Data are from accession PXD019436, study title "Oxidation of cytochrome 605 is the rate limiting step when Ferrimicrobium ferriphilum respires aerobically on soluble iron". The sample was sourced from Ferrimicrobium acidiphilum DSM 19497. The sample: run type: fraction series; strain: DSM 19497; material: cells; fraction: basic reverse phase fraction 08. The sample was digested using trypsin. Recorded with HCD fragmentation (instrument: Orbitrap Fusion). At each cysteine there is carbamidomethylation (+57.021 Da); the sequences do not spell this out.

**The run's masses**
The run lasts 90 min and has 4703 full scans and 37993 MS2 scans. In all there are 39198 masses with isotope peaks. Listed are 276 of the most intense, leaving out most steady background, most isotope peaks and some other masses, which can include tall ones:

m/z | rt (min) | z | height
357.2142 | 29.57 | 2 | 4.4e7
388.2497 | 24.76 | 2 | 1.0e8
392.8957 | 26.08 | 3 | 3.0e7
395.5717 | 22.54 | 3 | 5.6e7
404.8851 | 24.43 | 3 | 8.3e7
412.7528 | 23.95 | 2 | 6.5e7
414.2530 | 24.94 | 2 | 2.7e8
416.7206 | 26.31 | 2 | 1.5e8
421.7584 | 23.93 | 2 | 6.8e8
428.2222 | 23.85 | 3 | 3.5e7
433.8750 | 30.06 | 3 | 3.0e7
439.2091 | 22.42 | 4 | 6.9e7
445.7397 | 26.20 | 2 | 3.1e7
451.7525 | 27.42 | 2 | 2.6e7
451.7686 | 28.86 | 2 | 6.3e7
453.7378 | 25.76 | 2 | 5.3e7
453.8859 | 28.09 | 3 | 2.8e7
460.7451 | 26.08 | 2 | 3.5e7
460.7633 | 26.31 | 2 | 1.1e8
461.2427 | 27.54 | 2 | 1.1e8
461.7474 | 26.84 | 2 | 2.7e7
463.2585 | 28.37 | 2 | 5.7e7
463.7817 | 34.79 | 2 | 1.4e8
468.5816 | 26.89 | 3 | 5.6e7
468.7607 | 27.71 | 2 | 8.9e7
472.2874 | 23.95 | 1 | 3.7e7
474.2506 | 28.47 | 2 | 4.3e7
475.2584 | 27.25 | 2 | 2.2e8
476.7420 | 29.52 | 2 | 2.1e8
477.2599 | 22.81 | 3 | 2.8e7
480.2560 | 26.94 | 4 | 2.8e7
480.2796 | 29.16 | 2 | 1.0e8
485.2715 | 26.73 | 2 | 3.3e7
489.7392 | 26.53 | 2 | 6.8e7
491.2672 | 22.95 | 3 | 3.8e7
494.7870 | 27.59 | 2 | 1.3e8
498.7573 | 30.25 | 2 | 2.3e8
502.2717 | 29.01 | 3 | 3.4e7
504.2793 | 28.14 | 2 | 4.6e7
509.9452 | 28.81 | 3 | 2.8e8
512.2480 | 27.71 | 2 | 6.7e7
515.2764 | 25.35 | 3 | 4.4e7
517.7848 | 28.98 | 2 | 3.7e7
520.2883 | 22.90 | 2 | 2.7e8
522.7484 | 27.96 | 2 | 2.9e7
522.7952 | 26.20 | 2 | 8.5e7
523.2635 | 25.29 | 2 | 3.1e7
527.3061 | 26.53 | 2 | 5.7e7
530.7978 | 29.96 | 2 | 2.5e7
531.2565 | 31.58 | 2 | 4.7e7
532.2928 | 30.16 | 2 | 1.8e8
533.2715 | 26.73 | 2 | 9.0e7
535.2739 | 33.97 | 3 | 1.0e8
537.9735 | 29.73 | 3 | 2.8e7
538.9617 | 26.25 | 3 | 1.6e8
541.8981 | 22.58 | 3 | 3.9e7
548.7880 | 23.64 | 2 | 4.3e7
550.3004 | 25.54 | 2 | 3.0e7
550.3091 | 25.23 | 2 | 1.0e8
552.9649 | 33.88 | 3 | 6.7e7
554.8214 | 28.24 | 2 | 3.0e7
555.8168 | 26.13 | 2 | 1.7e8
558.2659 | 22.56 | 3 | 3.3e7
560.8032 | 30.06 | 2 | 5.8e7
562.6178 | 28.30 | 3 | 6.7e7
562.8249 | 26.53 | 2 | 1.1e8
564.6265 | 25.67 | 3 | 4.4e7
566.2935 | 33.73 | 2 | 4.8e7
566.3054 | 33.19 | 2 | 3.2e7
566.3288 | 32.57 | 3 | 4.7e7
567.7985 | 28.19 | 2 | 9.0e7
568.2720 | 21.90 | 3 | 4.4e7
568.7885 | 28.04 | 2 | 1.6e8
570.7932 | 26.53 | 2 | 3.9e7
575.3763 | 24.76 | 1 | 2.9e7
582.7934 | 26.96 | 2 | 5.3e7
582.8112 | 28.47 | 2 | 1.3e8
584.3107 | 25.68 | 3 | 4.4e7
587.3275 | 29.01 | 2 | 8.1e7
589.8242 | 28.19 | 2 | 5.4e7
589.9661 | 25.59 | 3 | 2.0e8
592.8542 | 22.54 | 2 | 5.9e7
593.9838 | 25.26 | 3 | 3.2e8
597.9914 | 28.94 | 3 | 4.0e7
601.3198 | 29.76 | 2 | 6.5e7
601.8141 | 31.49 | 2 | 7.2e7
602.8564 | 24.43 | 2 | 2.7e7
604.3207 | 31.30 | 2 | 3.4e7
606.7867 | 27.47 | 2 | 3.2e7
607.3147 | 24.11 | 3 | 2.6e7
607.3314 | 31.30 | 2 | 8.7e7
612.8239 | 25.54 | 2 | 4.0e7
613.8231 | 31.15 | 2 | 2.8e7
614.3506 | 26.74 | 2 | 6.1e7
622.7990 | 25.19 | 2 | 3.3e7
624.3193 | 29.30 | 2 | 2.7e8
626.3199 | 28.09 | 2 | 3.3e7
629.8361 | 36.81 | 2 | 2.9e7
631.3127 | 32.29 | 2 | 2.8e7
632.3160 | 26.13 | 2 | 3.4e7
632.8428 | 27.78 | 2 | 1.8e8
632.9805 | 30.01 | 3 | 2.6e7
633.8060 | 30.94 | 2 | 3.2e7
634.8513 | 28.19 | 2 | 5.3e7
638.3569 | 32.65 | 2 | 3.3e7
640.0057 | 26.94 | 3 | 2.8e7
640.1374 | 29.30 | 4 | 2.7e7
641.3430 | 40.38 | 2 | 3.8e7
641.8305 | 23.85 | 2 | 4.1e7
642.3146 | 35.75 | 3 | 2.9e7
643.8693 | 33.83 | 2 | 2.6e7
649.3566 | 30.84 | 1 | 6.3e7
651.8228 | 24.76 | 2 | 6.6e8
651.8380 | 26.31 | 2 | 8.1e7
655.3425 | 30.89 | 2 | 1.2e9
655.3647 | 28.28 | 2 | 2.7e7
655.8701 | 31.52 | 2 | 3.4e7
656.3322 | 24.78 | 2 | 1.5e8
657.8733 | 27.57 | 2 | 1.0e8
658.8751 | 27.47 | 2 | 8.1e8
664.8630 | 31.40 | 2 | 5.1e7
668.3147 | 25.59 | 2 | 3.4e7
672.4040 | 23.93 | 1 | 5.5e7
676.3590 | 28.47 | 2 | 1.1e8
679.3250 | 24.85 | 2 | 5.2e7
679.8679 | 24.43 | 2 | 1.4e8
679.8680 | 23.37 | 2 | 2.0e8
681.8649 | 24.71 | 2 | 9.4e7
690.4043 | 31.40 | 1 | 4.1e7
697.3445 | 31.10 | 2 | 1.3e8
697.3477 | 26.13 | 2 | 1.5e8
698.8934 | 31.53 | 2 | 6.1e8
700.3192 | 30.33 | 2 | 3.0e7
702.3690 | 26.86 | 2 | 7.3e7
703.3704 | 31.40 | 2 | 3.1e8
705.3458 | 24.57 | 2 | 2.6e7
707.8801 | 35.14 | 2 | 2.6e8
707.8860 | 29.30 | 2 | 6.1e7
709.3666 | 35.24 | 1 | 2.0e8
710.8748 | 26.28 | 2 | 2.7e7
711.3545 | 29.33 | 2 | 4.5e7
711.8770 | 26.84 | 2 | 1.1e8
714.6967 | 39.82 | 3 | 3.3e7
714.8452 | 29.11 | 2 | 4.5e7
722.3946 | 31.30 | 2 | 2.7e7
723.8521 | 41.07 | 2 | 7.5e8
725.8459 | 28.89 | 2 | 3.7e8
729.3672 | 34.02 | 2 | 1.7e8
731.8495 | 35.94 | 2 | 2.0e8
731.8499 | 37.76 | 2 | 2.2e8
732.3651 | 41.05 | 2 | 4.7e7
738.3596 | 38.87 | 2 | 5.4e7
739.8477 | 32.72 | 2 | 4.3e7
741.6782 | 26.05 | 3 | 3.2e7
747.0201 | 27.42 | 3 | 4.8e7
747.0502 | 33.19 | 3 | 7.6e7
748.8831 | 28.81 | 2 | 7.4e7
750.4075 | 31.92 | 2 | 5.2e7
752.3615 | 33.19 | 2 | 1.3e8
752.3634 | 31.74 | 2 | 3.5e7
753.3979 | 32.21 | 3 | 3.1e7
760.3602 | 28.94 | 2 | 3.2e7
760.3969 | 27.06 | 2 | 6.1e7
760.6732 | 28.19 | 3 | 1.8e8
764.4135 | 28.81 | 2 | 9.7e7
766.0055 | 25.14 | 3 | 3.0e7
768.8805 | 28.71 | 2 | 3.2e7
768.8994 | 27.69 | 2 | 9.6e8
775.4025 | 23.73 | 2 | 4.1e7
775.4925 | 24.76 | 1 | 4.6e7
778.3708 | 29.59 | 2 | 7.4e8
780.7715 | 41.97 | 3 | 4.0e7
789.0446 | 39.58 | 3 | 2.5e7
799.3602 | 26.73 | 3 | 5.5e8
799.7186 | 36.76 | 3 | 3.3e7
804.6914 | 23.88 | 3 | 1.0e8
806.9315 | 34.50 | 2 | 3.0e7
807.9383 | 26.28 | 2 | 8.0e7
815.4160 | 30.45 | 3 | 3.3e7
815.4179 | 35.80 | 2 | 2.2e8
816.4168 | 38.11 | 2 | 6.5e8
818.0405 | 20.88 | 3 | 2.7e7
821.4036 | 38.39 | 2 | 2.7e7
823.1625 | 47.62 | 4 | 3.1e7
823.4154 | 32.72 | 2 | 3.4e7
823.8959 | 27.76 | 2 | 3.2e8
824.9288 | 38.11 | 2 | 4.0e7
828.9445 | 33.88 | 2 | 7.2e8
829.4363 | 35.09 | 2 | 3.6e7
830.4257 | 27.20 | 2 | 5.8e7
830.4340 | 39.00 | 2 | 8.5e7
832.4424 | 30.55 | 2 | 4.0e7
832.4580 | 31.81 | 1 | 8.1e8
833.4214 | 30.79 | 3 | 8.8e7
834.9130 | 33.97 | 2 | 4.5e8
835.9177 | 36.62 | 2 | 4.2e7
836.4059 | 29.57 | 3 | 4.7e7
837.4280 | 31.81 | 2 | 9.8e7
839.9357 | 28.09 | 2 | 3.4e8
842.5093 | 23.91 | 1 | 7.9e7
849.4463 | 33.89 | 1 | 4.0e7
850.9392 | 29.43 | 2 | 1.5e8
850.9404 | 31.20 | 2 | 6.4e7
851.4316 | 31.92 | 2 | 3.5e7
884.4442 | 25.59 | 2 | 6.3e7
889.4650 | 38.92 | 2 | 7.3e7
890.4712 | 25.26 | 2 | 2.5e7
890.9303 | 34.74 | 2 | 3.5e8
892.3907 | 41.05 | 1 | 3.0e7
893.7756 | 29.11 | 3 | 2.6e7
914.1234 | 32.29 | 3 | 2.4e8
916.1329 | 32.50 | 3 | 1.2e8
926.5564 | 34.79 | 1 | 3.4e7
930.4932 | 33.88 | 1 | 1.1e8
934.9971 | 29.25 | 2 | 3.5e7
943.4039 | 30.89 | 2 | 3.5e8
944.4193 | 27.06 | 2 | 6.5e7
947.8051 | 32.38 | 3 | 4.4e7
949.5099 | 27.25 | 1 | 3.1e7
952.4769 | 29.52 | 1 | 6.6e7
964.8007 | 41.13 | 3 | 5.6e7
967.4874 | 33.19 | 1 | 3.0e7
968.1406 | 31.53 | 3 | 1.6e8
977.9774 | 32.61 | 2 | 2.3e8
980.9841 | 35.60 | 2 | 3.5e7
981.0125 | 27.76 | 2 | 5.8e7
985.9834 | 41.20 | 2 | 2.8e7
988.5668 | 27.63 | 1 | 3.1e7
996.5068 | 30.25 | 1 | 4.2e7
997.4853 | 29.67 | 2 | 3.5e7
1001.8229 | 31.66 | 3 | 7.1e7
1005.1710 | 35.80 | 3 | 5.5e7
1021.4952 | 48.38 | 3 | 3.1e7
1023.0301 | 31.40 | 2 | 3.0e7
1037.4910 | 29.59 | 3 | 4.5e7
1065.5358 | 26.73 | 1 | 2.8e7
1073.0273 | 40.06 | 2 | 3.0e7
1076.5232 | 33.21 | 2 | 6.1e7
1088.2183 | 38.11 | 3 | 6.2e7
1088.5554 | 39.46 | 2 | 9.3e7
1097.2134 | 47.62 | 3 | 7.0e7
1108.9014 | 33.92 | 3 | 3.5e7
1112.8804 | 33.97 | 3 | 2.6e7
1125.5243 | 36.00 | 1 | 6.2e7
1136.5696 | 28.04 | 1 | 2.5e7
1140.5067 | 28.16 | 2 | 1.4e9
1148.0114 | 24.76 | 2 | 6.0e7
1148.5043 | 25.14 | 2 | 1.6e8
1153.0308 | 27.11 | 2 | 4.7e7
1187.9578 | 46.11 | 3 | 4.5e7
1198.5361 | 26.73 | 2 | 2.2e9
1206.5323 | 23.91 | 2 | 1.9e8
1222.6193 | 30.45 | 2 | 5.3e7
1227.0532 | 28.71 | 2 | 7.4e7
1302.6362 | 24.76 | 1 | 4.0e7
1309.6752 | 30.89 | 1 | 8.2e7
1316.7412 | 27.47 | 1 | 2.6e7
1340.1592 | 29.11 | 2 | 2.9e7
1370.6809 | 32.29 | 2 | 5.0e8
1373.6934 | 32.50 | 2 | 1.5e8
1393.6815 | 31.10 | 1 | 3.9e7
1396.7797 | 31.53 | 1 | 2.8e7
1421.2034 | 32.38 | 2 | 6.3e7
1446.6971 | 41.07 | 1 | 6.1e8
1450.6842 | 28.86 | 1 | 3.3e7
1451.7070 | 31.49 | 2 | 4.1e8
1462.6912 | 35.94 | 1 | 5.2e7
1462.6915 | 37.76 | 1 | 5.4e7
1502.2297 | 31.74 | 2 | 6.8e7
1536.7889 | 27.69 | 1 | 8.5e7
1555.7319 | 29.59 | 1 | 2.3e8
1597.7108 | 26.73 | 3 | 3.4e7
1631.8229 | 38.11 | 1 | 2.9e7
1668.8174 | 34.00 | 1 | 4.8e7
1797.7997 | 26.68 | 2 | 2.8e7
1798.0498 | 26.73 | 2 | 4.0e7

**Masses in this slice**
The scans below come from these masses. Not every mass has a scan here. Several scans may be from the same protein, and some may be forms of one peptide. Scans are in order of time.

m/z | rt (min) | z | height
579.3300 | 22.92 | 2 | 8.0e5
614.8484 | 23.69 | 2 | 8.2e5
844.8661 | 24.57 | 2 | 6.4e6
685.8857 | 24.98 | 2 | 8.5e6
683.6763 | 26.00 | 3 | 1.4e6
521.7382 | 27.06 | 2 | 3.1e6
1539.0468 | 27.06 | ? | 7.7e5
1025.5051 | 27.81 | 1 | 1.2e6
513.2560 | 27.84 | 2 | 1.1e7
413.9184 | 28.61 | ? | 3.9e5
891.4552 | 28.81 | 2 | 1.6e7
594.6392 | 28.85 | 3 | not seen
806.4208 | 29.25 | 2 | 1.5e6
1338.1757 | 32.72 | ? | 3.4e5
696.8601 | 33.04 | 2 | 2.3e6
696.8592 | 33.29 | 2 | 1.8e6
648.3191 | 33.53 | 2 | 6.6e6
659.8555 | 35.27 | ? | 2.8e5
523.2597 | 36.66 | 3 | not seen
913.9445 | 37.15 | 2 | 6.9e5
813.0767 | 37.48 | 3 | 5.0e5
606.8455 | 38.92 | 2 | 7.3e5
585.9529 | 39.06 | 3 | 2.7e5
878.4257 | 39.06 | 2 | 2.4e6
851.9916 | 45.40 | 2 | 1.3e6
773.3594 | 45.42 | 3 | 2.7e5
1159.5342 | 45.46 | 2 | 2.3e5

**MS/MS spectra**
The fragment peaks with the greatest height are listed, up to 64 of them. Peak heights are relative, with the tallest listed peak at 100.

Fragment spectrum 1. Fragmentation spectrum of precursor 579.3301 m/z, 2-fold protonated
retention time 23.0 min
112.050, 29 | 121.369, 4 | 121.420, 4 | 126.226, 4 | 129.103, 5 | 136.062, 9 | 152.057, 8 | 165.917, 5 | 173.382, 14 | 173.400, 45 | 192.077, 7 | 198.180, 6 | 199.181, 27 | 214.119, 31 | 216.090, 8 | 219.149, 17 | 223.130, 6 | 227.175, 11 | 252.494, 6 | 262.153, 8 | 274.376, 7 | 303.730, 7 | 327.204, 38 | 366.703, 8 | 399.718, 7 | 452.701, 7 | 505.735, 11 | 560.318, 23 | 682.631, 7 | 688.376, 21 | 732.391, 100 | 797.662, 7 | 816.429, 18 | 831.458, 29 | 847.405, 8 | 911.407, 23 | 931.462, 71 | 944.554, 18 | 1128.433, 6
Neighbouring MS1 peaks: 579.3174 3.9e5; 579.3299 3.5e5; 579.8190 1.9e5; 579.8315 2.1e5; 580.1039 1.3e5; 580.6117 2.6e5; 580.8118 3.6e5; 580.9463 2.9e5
Annotated peaks:
129.103,y1-H2O
214.119,b2
327.204,b3
366.703,y8^2+
732.391,y8
831.458,y9
944.554,y10
Sequence: VNIVPTSTGAAK [75%]

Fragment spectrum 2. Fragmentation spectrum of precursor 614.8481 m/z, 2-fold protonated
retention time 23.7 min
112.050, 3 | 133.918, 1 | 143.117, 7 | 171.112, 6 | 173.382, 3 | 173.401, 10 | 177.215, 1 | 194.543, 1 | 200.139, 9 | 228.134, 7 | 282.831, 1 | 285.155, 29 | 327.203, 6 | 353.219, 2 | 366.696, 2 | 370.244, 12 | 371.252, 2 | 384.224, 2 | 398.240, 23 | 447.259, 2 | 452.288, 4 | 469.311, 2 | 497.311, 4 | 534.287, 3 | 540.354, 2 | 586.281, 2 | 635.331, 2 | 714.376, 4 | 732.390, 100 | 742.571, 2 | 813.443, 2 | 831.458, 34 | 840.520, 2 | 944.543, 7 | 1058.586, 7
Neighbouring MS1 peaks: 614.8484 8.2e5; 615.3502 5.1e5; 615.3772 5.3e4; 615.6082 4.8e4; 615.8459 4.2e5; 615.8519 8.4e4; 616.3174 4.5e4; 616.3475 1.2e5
Annotated peaks:
143.117,a2
171.112,b2
200.139,y2-H2O
228.134,internal NI
285.155,b3
327.203,internal VNI
366.696,y8^2+
370.244,a4
398.240,b4
447.259,y5
469.311,a5
497.311,b5
534.287,y6
635.331,y7
714.376,y8-H2O
732.390,y8
813.443,y9-H2O
831.458,y9
944.543,y10
1058.586,y11
Sequence: AVNIVPTSTGAAK [99%]

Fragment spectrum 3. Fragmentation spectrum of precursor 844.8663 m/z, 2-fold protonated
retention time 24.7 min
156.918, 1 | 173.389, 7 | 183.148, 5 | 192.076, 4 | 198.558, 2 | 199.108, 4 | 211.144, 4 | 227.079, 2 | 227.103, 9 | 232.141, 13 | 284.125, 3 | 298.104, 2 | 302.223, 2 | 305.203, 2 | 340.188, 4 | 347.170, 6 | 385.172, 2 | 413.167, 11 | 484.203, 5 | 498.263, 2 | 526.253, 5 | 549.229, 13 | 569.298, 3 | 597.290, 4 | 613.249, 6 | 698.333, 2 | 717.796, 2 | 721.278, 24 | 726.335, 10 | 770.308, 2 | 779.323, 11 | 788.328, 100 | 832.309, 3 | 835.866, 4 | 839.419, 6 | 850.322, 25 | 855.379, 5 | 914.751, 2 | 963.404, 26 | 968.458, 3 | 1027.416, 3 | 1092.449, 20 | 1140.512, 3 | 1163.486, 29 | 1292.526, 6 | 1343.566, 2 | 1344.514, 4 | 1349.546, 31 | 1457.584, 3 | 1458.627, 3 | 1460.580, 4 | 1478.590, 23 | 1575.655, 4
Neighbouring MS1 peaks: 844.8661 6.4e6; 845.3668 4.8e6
Annotated peaks:
183.148,a2
199.108,internal PE-CO
211.144,b2
227.103,internal PE
232.141,y2
284.125,internal PEG
340.188,b3
347.170,y3
413.167,internal PEGE
484.203,internal PEGEA
526.253,b5
549.229,y5
569.298,a6
597.290,b6
613.249,internal PEGEAE
698.333,a7
721.278,y7
726.335,b7
779.323,y15-H2O^2+
788.328,y15^2+
832.309,y8-H2O
835.866,parent-H2O^2+
839.419,b8
850.322,y8
963.404,y9
968.458,b9
1092.449,y10
1140.512,b11
1163.486,y11
1292.526,y12
1349.546,y13
1457.584,b14
1460.580,y14-H2O
1478.590,y14
1575.655,y15
Sequence: IPEGEAELEGDSDDGR [99%]

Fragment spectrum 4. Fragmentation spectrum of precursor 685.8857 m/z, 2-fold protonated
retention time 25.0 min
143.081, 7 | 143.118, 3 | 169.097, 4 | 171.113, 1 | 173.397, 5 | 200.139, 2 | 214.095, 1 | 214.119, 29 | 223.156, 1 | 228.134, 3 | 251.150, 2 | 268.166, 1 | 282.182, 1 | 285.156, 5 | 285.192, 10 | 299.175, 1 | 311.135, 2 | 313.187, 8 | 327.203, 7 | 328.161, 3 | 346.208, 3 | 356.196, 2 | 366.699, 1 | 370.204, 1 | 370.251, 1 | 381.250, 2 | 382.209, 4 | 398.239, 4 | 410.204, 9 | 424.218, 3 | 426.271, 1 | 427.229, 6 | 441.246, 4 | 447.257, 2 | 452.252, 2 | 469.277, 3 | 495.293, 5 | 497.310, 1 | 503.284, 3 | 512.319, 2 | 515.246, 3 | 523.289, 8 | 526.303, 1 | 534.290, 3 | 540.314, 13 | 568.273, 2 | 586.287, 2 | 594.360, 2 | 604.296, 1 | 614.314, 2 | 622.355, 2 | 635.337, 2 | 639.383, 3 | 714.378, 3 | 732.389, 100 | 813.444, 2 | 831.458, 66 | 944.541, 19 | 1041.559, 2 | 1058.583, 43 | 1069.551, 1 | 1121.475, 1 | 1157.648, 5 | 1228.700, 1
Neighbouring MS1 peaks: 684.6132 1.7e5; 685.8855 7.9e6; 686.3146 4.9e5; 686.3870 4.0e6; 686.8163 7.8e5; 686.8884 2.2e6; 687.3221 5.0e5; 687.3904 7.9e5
Relative to scan 2, the neutral mass is about 142.08 Da heavier. The peaks in common include that scan's y5, y6, y7, y8, y8^2+, y9, y10 and y11. Moved by the same mass: that scan's b2 to 313.187 (b4 here), b3 to 427.229 (b5 here), b4 to 540.314 (b6 here), b5 to 639.383 (b7 here).
Annotated peaks:
143.081,b2
143.118,internal AV-CO
171.113,internal AV
200.139,y2-H2O
214.119,b3
228.134,internal NI
285.156,internal AVN
285.192,a4
313.187,b4
327.203,internal VNI
346.208,y4
356.196,internal AAVN
366.699,y8^2+
398.239,internal AVNI
410.204,b5-NH3
426.271,internal VNIV
427.229,b5
447.257,y5
512.319,a6
515.246,internal PTSTGA
523.289,b6-NH3
534.290,y6
540.314,b6
622.355,b7-NH3
635.337,y7
639.383,b7
714.378,y8-H2O
732.389,y8
813.444,y9-H2O
831.458,y9
944.541,y10
1041.559,y11-NH3
1058.583,y11
1157.648,y12
1228.700,y13
Sequence: AAAVNIVPTSTGAAK [99%]

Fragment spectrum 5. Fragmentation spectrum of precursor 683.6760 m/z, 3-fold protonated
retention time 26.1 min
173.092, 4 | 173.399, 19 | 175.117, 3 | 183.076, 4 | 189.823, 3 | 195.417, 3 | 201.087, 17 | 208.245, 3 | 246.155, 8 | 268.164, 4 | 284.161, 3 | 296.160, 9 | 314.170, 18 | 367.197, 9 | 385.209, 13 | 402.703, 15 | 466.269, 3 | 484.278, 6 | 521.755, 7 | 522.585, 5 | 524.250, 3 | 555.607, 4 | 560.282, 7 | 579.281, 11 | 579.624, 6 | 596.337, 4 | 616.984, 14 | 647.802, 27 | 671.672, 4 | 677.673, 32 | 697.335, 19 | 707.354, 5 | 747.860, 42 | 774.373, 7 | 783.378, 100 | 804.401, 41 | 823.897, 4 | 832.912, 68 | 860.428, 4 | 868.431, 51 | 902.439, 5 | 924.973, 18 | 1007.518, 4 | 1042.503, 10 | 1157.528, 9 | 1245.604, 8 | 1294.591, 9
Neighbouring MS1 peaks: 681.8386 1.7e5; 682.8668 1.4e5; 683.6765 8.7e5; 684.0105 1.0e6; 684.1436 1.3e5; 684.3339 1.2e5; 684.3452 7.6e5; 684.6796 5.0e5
Annotated peaks:
173.092,a2
175.117,y1
183.076,b2-H2O
201.087,b2
246.155,y2
296.160,b3-H2O
314.170,b3
367.197,b4-H2O
385.209,b4
402.703,y8^2+
466.269,b5-H2O
484.278,b5
521.755,y10^2+
560.282,y6
616.984,y18^3+
647.802,y12^2+
677.673,parent-H2O^3+
697.335,y13^2+
707.354,y7
747.860,y14^2+
774.373,y15-H2O^2+
783.378,y15^2+
804.401,y8
823.897,y16-H2O^2+
832.912,y16^2+
868.431,y17^2+
902.439,b18^2+
924.973,y18^2+
1007.518,b10
1042.503,y10
1157.528,y11
1294.591,y12
Sequence: EALAVATVHDTHPFGAGEAR [99%]

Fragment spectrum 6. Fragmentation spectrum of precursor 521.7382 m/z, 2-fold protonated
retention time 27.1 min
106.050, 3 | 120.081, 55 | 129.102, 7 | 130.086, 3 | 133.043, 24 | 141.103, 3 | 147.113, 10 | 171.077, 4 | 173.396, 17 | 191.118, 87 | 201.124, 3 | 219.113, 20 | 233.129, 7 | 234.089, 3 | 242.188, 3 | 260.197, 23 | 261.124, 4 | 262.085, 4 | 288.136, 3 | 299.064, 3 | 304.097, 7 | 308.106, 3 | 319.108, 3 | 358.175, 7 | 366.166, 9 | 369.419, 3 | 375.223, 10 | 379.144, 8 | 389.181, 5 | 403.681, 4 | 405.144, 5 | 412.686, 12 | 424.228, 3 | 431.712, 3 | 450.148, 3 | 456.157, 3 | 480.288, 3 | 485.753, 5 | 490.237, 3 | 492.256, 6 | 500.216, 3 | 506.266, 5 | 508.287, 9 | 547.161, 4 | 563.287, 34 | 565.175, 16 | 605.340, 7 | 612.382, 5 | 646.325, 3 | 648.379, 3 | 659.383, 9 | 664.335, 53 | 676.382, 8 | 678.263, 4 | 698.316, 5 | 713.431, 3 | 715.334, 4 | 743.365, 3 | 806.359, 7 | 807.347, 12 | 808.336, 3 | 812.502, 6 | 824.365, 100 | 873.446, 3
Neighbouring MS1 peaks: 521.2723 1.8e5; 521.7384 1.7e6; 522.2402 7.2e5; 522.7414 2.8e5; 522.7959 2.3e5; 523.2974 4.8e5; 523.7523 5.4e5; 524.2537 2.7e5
Annotated peaks:
120.081,immonium F
129.102,y1-H2O
130.086,y1-NH3
133.043,immonium C(cam)
147.113,y1
191.118,a2
219.113,b2
234.089,internal CT-CO
242.188,y2-H2O
260.197,y2
262.085,internal CT
304.097,internal GMD
308.106,internal FC
319.108,internal CTG
375.223,y3
379.144,b3
403.681,y7-H2O^2+
405.144,internal TGMD
412.686,y7^2+
450.148,internal CTGM
506.266,y4
563.287,y5
646.325,y6-H2O
664.335,y6
806.359,y7-H2O
824.365,y7
Sequence: AFCTGMDLK [99%]

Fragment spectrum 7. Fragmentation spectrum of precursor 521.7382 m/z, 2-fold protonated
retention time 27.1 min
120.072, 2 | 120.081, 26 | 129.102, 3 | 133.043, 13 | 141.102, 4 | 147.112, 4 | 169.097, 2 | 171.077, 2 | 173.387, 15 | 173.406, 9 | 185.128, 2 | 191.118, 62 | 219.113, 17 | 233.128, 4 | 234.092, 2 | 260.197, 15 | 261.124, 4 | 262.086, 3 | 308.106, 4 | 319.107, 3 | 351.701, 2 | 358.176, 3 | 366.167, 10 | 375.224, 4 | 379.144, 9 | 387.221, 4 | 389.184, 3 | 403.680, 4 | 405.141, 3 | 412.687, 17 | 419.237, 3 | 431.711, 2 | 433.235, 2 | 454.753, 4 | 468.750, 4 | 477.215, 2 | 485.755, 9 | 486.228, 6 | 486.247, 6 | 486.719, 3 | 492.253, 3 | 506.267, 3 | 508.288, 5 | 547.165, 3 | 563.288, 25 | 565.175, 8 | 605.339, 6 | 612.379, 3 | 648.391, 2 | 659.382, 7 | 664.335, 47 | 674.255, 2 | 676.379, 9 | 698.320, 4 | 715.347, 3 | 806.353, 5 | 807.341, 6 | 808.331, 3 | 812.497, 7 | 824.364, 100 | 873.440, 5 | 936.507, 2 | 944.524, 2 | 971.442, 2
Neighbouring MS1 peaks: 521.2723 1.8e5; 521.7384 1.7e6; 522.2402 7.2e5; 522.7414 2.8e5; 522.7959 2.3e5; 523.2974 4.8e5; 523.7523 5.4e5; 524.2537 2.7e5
The same precursor as scan 6 and at about the same time. Recurring here: that scan's y1, y2, y3, y4, y5, y6, y7 and y7^2+.
Annotated peaks:
120.081,immonium F
129.102,y1-H2O
133.043,immonium C(cam)
147.112,y1
191.118,a2
219.113,b2
234.092,internal CT-CO
260.197,y2
262.086,internal CT
308.106,internal FC
319.107,internal CTG
375.224,y3
379.144,b3
403.680,y7-H2O^2+
405.141,internal TGMD
412.687,y7^2+
477.215,y8-H2O^2+
506.267,y4
563.288,y5
664.335,y6
806.353,y7-H2O
807.341,y7-NH3
824.364,y7
971.442,y8
Sequence: AFCTGMDLK [99%]

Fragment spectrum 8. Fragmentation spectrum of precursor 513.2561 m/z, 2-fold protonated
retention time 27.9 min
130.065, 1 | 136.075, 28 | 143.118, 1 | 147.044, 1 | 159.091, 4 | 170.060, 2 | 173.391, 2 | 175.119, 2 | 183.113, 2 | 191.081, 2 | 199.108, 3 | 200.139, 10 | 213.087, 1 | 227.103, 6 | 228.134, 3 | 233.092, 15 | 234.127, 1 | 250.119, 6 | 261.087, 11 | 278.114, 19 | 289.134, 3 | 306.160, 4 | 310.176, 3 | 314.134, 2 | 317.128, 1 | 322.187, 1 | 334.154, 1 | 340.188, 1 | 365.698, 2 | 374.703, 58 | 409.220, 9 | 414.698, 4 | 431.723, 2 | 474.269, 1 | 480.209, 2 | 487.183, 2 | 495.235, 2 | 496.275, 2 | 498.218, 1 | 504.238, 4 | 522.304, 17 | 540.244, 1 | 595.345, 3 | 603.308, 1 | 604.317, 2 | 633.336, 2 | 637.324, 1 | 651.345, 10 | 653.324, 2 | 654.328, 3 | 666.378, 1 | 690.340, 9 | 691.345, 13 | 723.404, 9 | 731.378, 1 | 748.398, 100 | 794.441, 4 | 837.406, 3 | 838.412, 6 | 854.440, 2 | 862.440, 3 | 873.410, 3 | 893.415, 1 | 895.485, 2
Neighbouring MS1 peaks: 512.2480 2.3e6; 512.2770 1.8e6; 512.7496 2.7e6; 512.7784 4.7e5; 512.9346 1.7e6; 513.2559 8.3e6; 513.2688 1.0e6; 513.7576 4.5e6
Annotated peaks:
136.075,immonium Y
175.119,y1
199.108,internal PE-CO
227.103,internal PE
250.119,a2
261.087,b2-NH3
278.114,b2
322.187,y2
340.188,internal PEI
365.698,y6-H2O^2+
374.703,y6^2+
409.220,y3
431.723,y7^2+
487.183,b4-NH3
522.304,y4
633.336,y5-H2O
651.345,y5
731.378,y6-NH3
748.398,y6
862.440,y7
Sequence: YNPEISFR [99%]
Further peaks fit a co-eluting peptide: WFSEEAVR/2 at m/z 512.25, with b2 334.154, y4 474.269, y5 603.308, y6 690.340, y7 837.406

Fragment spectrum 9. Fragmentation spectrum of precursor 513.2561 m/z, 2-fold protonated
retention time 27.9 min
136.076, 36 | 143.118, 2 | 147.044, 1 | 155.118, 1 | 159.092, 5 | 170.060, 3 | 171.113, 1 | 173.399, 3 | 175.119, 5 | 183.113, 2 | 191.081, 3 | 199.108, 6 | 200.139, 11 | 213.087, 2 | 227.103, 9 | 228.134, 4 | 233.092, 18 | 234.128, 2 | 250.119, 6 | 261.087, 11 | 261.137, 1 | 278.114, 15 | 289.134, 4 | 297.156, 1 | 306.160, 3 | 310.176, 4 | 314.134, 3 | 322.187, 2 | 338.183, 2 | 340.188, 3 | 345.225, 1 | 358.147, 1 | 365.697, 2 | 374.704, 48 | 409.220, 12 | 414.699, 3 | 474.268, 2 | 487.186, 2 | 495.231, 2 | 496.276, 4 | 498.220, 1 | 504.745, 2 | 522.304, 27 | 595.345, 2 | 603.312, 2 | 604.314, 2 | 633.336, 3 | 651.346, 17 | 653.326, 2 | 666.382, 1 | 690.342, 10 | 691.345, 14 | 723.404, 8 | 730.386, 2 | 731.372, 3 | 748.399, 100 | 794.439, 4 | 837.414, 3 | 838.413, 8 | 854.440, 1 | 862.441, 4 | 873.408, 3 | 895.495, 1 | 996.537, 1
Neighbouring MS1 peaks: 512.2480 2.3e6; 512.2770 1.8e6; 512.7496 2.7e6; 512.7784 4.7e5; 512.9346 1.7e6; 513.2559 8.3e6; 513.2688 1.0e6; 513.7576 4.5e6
Same precursor as scan 8 and at about the same time. Recurring here: that scan's y1, y2, y3, y4, y5, y6, y6^2+ and y7.
Annotated peaks:
136.076,immonium Y
175.119,y1
199.108,internal PE-CO
227.103,internal PE
250.119,a2
261.087,b2-NH3
278.114,b2
322.187,y2
340.188,internal PEI
365.697,y6-H2O^2+
374.704,y6^2+
409.220,y3
487.186,b4-NH3
504.745,parent-NH3^2+
522.304,y4
633.336,y5-H2O
651.346,y5
730.386,y6-H2O
731.372,y6-NH3
748.399,y6
862.441,y7
Sequence: YNPEISFR [99%]
Further peaks fit a co-eluting peptide: WFSEEAVR/2 at m/z 512.25, with y3 345.225, y4 474.268, y5 603.312, y6 690.342, y7 837.414

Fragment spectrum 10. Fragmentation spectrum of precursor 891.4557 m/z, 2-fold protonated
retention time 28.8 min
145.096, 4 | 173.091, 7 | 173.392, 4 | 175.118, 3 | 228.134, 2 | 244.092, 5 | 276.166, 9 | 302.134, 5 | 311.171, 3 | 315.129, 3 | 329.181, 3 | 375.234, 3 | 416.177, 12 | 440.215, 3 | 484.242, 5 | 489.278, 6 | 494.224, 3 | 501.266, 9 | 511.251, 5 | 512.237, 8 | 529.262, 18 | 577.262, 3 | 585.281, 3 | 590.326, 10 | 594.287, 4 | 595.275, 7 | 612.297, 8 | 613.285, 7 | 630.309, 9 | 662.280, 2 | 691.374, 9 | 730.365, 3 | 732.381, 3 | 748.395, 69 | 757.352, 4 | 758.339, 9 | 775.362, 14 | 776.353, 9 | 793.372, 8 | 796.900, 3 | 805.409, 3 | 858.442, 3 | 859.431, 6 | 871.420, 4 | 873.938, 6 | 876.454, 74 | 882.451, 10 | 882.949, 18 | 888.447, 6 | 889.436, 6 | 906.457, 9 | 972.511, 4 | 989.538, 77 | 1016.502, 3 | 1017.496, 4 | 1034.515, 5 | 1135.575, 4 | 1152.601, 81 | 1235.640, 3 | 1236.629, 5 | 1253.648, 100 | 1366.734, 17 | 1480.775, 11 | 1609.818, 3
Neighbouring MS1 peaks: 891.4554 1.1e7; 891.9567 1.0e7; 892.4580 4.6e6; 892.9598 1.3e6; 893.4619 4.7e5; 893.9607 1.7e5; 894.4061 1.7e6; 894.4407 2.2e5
Annotated peaks:
145.096,a2
173.091,b2
175.118,y1
228.134,internal NL
244.092,internal EN
276.166,y2
302.134,b3
311.171,internal NLT-H2O
315.129,internal AEN
329.181,internal NLT
375.234,y3
416.177,b4
489.278,y4
501.266,a5
511.251,b5-H2O
512.237,b5-NH3
529.262,b5
590.326,y5
612.297,b6-H2O
613.285,b6-NH3
630.309,b6
691.374,y6
732.381,y13-NH3^2+
748.395,y7
775.362,b7-H2O
776.353,b7-NH3
793.372,b7
796.900,y14-NH3^2+
805.409,y14^2+
858.442,y8-H2O
859.431,y8-NH3
876.454,y8
882.451,parent-H2O^2+
882.949,parent-NH3^2+
888.447,b8-H2O
889.436,b8-NH3
906.457,b8
972.511,y9-NH3
989.538,y9
1016.502,b9-H2O
1017.496,b9-NH3
1034.515,b9
1135.575,y10-NH3
1152.601,y10
1235.640,y11-H2O
1236.629,y11-NH3
1253.648,y11
1366.734,y12
1480.775,y13
1609.818,y14
Sequence: TAENLTYLQGTTNVTR [99%]

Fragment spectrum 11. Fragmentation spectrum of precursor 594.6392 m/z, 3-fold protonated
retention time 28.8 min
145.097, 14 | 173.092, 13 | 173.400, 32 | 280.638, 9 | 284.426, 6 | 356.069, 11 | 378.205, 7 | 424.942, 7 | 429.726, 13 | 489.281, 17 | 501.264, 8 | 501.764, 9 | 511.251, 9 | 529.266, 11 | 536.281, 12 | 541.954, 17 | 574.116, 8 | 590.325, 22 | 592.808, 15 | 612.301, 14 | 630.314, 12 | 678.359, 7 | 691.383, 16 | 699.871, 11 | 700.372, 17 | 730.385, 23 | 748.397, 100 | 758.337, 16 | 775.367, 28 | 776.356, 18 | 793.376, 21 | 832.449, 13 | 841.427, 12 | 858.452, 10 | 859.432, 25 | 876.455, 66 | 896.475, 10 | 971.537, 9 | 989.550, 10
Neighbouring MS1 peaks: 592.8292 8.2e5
Same neutral mass as scan 10, at another charge and at about the same time. Shared peaks include that scan's b6, b7, y4, y5, y6, y7, y8 and y9.
Annotated peaks:
145.097,a2
173.092,b2
378.205,internal LTY
429.726,y8-H2O^2+
489.281,y4
511.251,b5-H2O
529.266,b5
590.325,y5
612.301,b6-H2O
630.314,b6
691.383,y6
730.385,y7-H2O
748.397,y7
775.367,b7-H2O
776.356,b7-NH3
793.376,b7
858.452,y8-H2O
859.432,y8-NH3
876.455,y8
971.537,y9-H2O
989.550,y9
Sequence: TAENLTYLQGTTNVTR [99%]

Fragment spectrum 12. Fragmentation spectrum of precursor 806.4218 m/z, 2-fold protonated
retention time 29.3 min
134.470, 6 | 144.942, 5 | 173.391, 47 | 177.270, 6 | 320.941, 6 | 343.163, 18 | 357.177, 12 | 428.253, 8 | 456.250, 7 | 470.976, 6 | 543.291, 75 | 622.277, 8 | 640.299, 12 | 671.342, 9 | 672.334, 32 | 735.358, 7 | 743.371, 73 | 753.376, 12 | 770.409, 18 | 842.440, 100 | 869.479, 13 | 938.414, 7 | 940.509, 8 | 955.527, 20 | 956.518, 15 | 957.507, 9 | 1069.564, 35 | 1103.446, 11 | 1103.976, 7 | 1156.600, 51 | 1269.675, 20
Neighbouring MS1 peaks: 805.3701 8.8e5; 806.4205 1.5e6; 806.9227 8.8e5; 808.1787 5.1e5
Annotated peaks:
343.163,b4
357.177,internal GGEL
428.253,a5
456.250,b5
543.291,y5
640.299,b7-NH3
672.334,y6
743.371,y7
753.376,b8-NH3
770.409,b8
842.440,y8
869.479,b9
940.509,b10
955.527,y9
1069.564,b11
1156.600,y11
1269.675,y12
Sequence: VGGELSNIVAEPSPSR [90%]

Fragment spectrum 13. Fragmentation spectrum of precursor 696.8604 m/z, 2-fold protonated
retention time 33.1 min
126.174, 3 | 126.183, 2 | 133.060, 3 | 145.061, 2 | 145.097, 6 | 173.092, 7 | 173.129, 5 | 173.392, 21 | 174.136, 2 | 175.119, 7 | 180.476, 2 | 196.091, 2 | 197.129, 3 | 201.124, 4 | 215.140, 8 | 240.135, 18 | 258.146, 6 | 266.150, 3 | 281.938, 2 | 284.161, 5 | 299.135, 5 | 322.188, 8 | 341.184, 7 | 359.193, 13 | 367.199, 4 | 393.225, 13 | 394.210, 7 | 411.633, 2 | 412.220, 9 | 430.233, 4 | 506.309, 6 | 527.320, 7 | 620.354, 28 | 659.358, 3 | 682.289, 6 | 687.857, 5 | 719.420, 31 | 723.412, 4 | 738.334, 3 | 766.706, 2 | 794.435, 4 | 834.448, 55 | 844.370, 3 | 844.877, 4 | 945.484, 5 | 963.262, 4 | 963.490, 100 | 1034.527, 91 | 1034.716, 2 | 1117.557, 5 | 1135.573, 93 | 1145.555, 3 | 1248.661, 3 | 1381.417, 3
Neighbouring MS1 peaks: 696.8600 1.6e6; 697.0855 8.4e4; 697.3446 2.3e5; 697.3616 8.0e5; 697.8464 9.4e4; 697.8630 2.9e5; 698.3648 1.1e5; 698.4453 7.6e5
Annotated peaks:
145.061,b2
145.097,internal TA-CO
173.092,internal TA
173.129,internal SI-CO
175.119,y1
197.129,internal IT-H2O
201.124,internal SI
215.140,internal IT
240.135,b3-H2O
258.146,b3
322.188,y2
341.184,b4-H2O
359.193,b4
393.225,y3
412.220,b5-H2O
430.233,b5
506.309,y4
620.354,y5
687.857,parent-H2O^2+
719.420,y6
834.448,y7
945.484,y8-H2O
963.490,y8
1034.527,y9
1117.557,y10-H2O
1135.573,y10
1248.661,y11
Sequence: GSITAQ[Deamidated]DVNLAFR [99%]

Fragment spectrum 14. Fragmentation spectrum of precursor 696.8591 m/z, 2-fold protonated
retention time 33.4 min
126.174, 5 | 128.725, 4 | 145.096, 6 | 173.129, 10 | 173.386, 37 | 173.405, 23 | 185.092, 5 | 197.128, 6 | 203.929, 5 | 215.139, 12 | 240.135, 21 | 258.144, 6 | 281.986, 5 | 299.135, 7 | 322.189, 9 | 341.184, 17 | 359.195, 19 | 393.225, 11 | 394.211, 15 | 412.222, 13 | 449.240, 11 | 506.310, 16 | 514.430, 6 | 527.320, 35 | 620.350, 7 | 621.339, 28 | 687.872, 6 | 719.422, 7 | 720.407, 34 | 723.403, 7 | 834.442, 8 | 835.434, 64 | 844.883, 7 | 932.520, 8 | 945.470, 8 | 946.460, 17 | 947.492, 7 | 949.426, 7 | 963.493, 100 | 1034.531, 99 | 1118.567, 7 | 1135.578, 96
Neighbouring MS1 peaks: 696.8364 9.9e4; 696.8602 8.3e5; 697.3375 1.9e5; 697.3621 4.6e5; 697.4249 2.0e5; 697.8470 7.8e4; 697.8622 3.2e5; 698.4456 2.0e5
Same precursor as scan 13 and at about the same time. A modification may sit on another residue here, which would move the fragments between the two sites. Recurring here: that scan's b3, b4, y2, y3, y4, y8, y9 and y10.
Annotated peaks:
197.128,internal IT-H2O
215.139,internal IT
240.135,b3-H2O
258.144,b3
322.189,y2
341.184,b4-H2O
359.195,b4
393.225,y3
412.222,b5-H2O
506.310,y4
621.339,y5
720.407,y6
835.434,y7
946.460,y8-NH3
963.493,y8
1034.531,y9
1135.578,y10
Sequence: GSITAQDVN[Deamidated]LAFR [98%]

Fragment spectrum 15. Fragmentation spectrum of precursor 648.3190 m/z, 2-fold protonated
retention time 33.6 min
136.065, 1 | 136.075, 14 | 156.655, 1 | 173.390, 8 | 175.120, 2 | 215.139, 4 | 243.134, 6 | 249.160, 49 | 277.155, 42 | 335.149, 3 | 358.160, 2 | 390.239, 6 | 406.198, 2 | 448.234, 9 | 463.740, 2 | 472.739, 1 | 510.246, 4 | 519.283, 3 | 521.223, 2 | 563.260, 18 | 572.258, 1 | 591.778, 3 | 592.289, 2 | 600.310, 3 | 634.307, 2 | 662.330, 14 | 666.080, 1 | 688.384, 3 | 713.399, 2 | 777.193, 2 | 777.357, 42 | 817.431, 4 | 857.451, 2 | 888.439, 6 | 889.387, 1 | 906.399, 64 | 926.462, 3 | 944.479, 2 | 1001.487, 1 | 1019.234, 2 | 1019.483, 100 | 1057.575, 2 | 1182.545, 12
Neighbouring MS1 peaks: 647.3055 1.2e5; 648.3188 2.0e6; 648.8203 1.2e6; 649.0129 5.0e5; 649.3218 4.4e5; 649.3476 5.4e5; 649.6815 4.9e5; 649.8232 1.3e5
Annotated peaks:
136.075,immonium Y
175.120,y1
215.139,internal LE-CO
243.134,internal LE
249.160,a2
277.155,b2
335.149,y2
358.160,internal LED
390.239,b3
406.198,internal YLE
448.234,y3
510.246,y8^2+
519.283,b4
521.223,internal YLED
563.260,y4
591.778,y9^2+
634.307,b5
662.330,y5
777.357,y6
906.399,y7
1019.483,y8
1182.545,y9
Sequence: LYLEDVDLCR [99%]

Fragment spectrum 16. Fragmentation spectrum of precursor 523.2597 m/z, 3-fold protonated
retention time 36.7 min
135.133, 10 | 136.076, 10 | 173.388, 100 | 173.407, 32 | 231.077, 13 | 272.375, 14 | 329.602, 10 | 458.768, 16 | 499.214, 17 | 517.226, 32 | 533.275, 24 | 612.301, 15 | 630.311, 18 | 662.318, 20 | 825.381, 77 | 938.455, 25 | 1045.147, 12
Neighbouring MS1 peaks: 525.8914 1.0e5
Annotated peaks:
136.076,immonium Y
499.214,b6-H2O
517.226,b6
533.275,y4
612.301,b7-H2O
630.311,b7
662.318,y5
825.381,y6
938.455,y7
Sequence: SAESAAIIYQ[Deamidated]WAEK [90%]

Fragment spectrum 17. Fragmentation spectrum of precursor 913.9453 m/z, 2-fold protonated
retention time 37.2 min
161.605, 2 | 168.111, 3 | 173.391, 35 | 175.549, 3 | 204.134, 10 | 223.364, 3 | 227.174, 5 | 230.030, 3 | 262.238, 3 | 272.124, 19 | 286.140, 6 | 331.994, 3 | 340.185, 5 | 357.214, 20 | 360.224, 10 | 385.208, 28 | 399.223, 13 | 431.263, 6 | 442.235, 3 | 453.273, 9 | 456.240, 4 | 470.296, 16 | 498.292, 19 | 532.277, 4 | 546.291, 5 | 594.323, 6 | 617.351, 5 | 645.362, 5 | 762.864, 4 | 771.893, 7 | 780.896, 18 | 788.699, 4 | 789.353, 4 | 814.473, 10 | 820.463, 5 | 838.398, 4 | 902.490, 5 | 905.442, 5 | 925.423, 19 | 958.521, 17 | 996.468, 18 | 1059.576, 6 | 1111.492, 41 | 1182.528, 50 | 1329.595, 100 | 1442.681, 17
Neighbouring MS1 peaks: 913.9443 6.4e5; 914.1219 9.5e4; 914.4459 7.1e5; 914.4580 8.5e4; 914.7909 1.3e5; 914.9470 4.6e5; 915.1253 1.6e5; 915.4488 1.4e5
Annotated peaks:
204.134,y2
227.174,internal LI
272.124,b3
286.140,internal GDL
357.214,a4
360.224,y4
385.208,b4
399.223,internal GDLI
431.263,y5
470.296,a5
498.292,b5
594.323,y6
645.362,b6
838.398,y8
925.423,y9
996.468,y10
1111.492,y11
1182.528,y12
1329.595,y13
1442.681,y14
Sequence: VGDLIFADASEDYAGVGK [99%]

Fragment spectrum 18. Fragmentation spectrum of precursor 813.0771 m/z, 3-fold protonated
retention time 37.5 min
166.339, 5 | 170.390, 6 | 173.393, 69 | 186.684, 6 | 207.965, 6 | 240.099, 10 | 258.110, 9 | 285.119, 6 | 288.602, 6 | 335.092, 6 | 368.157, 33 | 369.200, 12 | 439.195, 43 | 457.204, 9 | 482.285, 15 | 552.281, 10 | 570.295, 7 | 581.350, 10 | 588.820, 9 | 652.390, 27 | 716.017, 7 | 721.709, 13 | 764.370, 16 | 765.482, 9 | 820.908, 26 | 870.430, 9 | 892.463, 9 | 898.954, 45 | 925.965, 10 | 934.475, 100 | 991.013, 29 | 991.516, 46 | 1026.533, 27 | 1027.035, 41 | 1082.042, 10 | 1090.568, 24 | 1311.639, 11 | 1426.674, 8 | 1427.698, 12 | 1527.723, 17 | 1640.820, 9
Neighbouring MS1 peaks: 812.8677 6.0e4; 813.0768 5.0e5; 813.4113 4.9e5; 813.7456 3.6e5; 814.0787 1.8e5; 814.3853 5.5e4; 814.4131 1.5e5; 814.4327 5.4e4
Annotated peaks:
240.099,b2-H2O
258.110,b2
368.157,b3-H2O
369.200,y3
439.195,b4-H2O
457.204,b4
482.285,y4
552.281,b5-H2O
570.295,b5
581.350,y5
652.390,y6
764.370,y13^2+
765.482,y7
820.908,y14^2+
870.430,y15^2+
898.954,y16^2+
925.965,y17-NH3^2+
934.475,y17^2+
991.013,y18^2+
991.516,y18^2+ isotope
1026.533,y19^2+
1027.035,y19^2+ isotope
1082.042,y20-NH3^2+
1090.568,y20^2+
1311.639,y11
1426.674,y12
1527.723,y13
1640.820,y14
Sequence: EQQAIAGVLTDCEQEIAVLGHR [99%]

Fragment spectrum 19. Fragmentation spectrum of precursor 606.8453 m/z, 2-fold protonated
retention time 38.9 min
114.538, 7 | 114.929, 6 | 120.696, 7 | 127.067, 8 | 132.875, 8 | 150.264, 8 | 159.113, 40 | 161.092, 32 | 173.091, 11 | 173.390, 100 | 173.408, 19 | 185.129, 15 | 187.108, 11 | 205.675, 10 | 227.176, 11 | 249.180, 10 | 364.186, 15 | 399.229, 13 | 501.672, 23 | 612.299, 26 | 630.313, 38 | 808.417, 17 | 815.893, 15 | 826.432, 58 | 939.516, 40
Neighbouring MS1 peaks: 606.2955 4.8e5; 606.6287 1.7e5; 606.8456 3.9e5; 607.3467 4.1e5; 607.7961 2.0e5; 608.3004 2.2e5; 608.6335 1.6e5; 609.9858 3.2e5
Annotated peaks:
161.092,y2
173.091,b2
185.129,internal LA
227.176,internal LL
612.299,b7-H2O
630.313,b7
808.417,b9-H2O
826.432,b9
939.516,b10
Sequence: TAADVTAPVLLAA [90%]

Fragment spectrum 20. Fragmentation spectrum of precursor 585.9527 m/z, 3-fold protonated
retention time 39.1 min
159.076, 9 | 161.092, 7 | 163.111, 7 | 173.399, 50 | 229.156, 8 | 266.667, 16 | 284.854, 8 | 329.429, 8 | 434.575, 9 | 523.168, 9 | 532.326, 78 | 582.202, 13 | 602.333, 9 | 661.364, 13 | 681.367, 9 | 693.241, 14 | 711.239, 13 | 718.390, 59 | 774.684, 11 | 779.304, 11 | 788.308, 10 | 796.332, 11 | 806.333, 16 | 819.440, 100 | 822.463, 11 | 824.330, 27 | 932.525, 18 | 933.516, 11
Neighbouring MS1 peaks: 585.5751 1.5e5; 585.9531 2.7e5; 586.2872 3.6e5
Annotated peaks:
159.076,internal TG
161.092,a2
266.667,y4^2+
523.168,internal DYDE
532.326,y4
582.202,b5
661.364,y5
693.241,b6-H2O
711.239,b6
718.390,y6
806.333,b7-H2O
819.440,y7
824.330,b7
932.525,y8
Sequence: TSDYDELITGQ[Deamidated]PIFR [99%]

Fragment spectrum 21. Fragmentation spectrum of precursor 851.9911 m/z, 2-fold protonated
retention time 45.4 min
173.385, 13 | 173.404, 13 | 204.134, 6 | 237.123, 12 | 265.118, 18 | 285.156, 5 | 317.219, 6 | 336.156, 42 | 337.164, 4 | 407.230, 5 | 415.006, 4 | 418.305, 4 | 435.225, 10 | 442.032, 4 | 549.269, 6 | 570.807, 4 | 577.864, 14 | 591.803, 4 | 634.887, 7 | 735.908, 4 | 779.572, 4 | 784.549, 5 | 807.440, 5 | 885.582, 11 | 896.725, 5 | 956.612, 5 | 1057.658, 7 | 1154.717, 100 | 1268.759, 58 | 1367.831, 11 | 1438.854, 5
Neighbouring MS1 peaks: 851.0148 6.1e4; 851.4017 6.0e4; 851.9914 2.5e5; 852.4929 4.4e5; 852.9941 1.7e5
Annotated peaks: nothing assigned
Sequence: unidentified

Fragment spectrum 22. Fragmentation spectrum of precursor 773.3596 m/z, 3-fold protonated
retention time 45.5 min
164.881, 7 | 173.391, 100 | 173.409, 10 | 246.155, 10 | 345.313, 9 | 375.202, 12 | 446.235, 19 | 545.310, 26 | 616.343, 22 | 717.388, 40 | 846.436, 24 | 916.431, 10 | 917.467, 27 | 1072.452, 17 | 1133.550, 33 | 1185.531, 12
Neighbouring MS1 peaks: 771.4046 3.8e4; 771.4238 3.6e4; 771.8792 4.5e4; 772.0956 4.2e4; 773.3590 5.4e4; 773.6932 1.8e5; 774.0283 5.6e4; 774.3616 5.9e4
Annotated peaks:
246.155,y2
375.202,y3
446.235,y4
545.310,y5
616.343,y6
717.388,y7
846.436,y8
917.467,y9
1072.452,b9
1133.550,y11
1185.531,b10
Sequence: GAEQSYCYLLSEAETAVAEAR [99%]

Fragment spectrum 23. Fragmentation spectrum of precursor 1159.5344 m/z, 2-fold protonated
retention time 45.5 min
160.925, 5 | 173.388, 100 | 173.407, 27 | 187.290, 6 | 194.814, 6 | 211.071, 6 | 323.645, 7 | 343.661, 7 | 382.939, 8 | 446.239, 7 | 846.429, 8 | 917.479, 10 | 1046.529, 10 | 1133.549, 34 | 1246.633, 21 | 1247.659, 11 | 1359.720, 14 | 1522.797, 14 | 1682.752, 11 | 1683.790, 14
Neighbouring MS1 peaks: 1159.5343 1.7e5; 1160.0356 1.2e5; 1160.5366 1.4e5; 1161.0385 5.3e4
The same neutral mass as scan 22, at another charge and at about the same time. Recurring here: scan 22's y4, y8, y9 and y11.
Annotated peaks:
446.239,y4
846.429,y8
917.479,y9
1046.529,y10
1133.549,y11
1246.633,y12
1359.720,y13
1522.797,y14
Sequence: GAEQSYCYLLSEAETAVAEAR [90%]

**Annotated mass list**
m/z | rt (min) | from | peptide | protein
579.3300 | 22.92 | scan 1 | VNIVPTSTGAAK (uncertain) | gap2, if the peptide is right
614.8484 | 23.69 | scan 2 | AVNIVPTSTGAAK | gap2
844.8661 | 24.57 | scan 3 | IPEGEAELEGDSDDGR | nqo4
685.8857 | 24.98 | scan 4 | AAAVNIVPTSTGAAK | gap2
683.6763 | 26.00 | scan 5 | EALAVATVHDTHPFGAGEAR | recG
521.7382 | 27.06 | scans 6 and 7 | AFCTGMDLK | caiD
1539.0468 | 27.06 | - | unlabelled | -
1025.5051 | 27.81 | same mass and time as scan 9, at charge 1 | YNPEISFR | lgt
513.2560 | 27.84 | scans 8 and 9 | YNPEISFR | lgt
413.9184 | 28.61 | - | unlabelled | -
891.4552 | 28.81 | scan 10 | TAENLTYLQGTTNVTR | nqo4
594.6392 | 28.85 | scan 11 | TAENLTYLQGTTNVTR | nqo4
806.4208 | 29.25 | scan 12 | VGGELSNIVAEPSPSR | ER-bound oxygenase mpaB/mpaB'/Rubber oxygenase catalytic domain-containing protein (A0A0D8FU16)
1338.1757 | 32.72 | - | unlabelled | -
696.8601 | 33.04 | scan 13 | GSITAQ[Deamidated]DVNLAFR | gap2
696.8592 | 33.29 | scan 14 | GSITAQDVN[Deamidated]LAFR | gap2
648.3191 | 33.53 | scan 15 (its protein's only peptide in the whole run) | LYLEDVDLCR | wbbL2 (rests on one peptide)
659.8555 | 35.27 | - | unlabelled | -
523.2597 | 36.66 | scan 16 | SAESAAIIYQ[Deamidated]WAEK | serC
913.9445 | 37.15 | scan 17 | VGDLIFADASEDYAGVGK | EcoKI restriction-modification system protein HsdS (A0A0D8FWZ5)
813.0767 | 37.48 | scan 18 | EQQAIAGVLTDCEQEIAVLGHR | EcoKI restriction-modification system protein HsdS (A0A0D8FWZ5)
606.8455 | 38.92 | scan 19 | TAADVTAPVLLAA | lgt
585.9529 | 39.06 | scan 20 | TSDYDELITGQ[Deamidated]PIFR | nqo4
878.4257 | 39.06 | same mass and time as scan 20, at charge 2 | TSDYDELITGQ[Deamidated]PIFR | nqo4
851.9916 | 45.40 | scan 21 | unlabelled | -
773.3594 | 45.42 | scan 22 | GAEQSYCYLLSEAETAVAEAR | recG
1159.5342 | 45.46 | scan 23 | GAEQSYCYLLSEAETAVAEAR | recG

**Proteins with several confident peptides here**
- Scans 2, 4, 13 and 14: 3 peptides of Glyceraldehyde-3-phosphate dehydrogenase 2 (gap2, A0A0D8FX59). These scans cover residues 201-215 and 251-263 of its 343 residues. Scan 1 may belong here too.
- Scans 3, 10, 11 and 20: 3 peptides of NADH-quinone oxidoreductase subunit D (nqo4, A0A0D8FXH2). These scans cover residues 51-66, 110-125 and 242-256 of its 450 residues.
- Scans 5, 22 and 23: 2 peptides of ATP-dependent DNA helicase RecG (recG, A0A0D8FYG0). These scans cover residues 240-259 and 609-629 of its 720 residues.
- Scans 8, 9 and 19: 2 peptides of Prolipoprotein diacylglyceryl transferase (lgt, A0A0D8FWM8). These scans cover residues 109-129 of its 270 residues.
- Scans 17 and 18: 2 peptides of EcoKI restriction-modification system protein HsdS (FEAC_14230, A0A0D8FWZ5). These scans cover residues 279-296 and 371-392 of its 421 residues.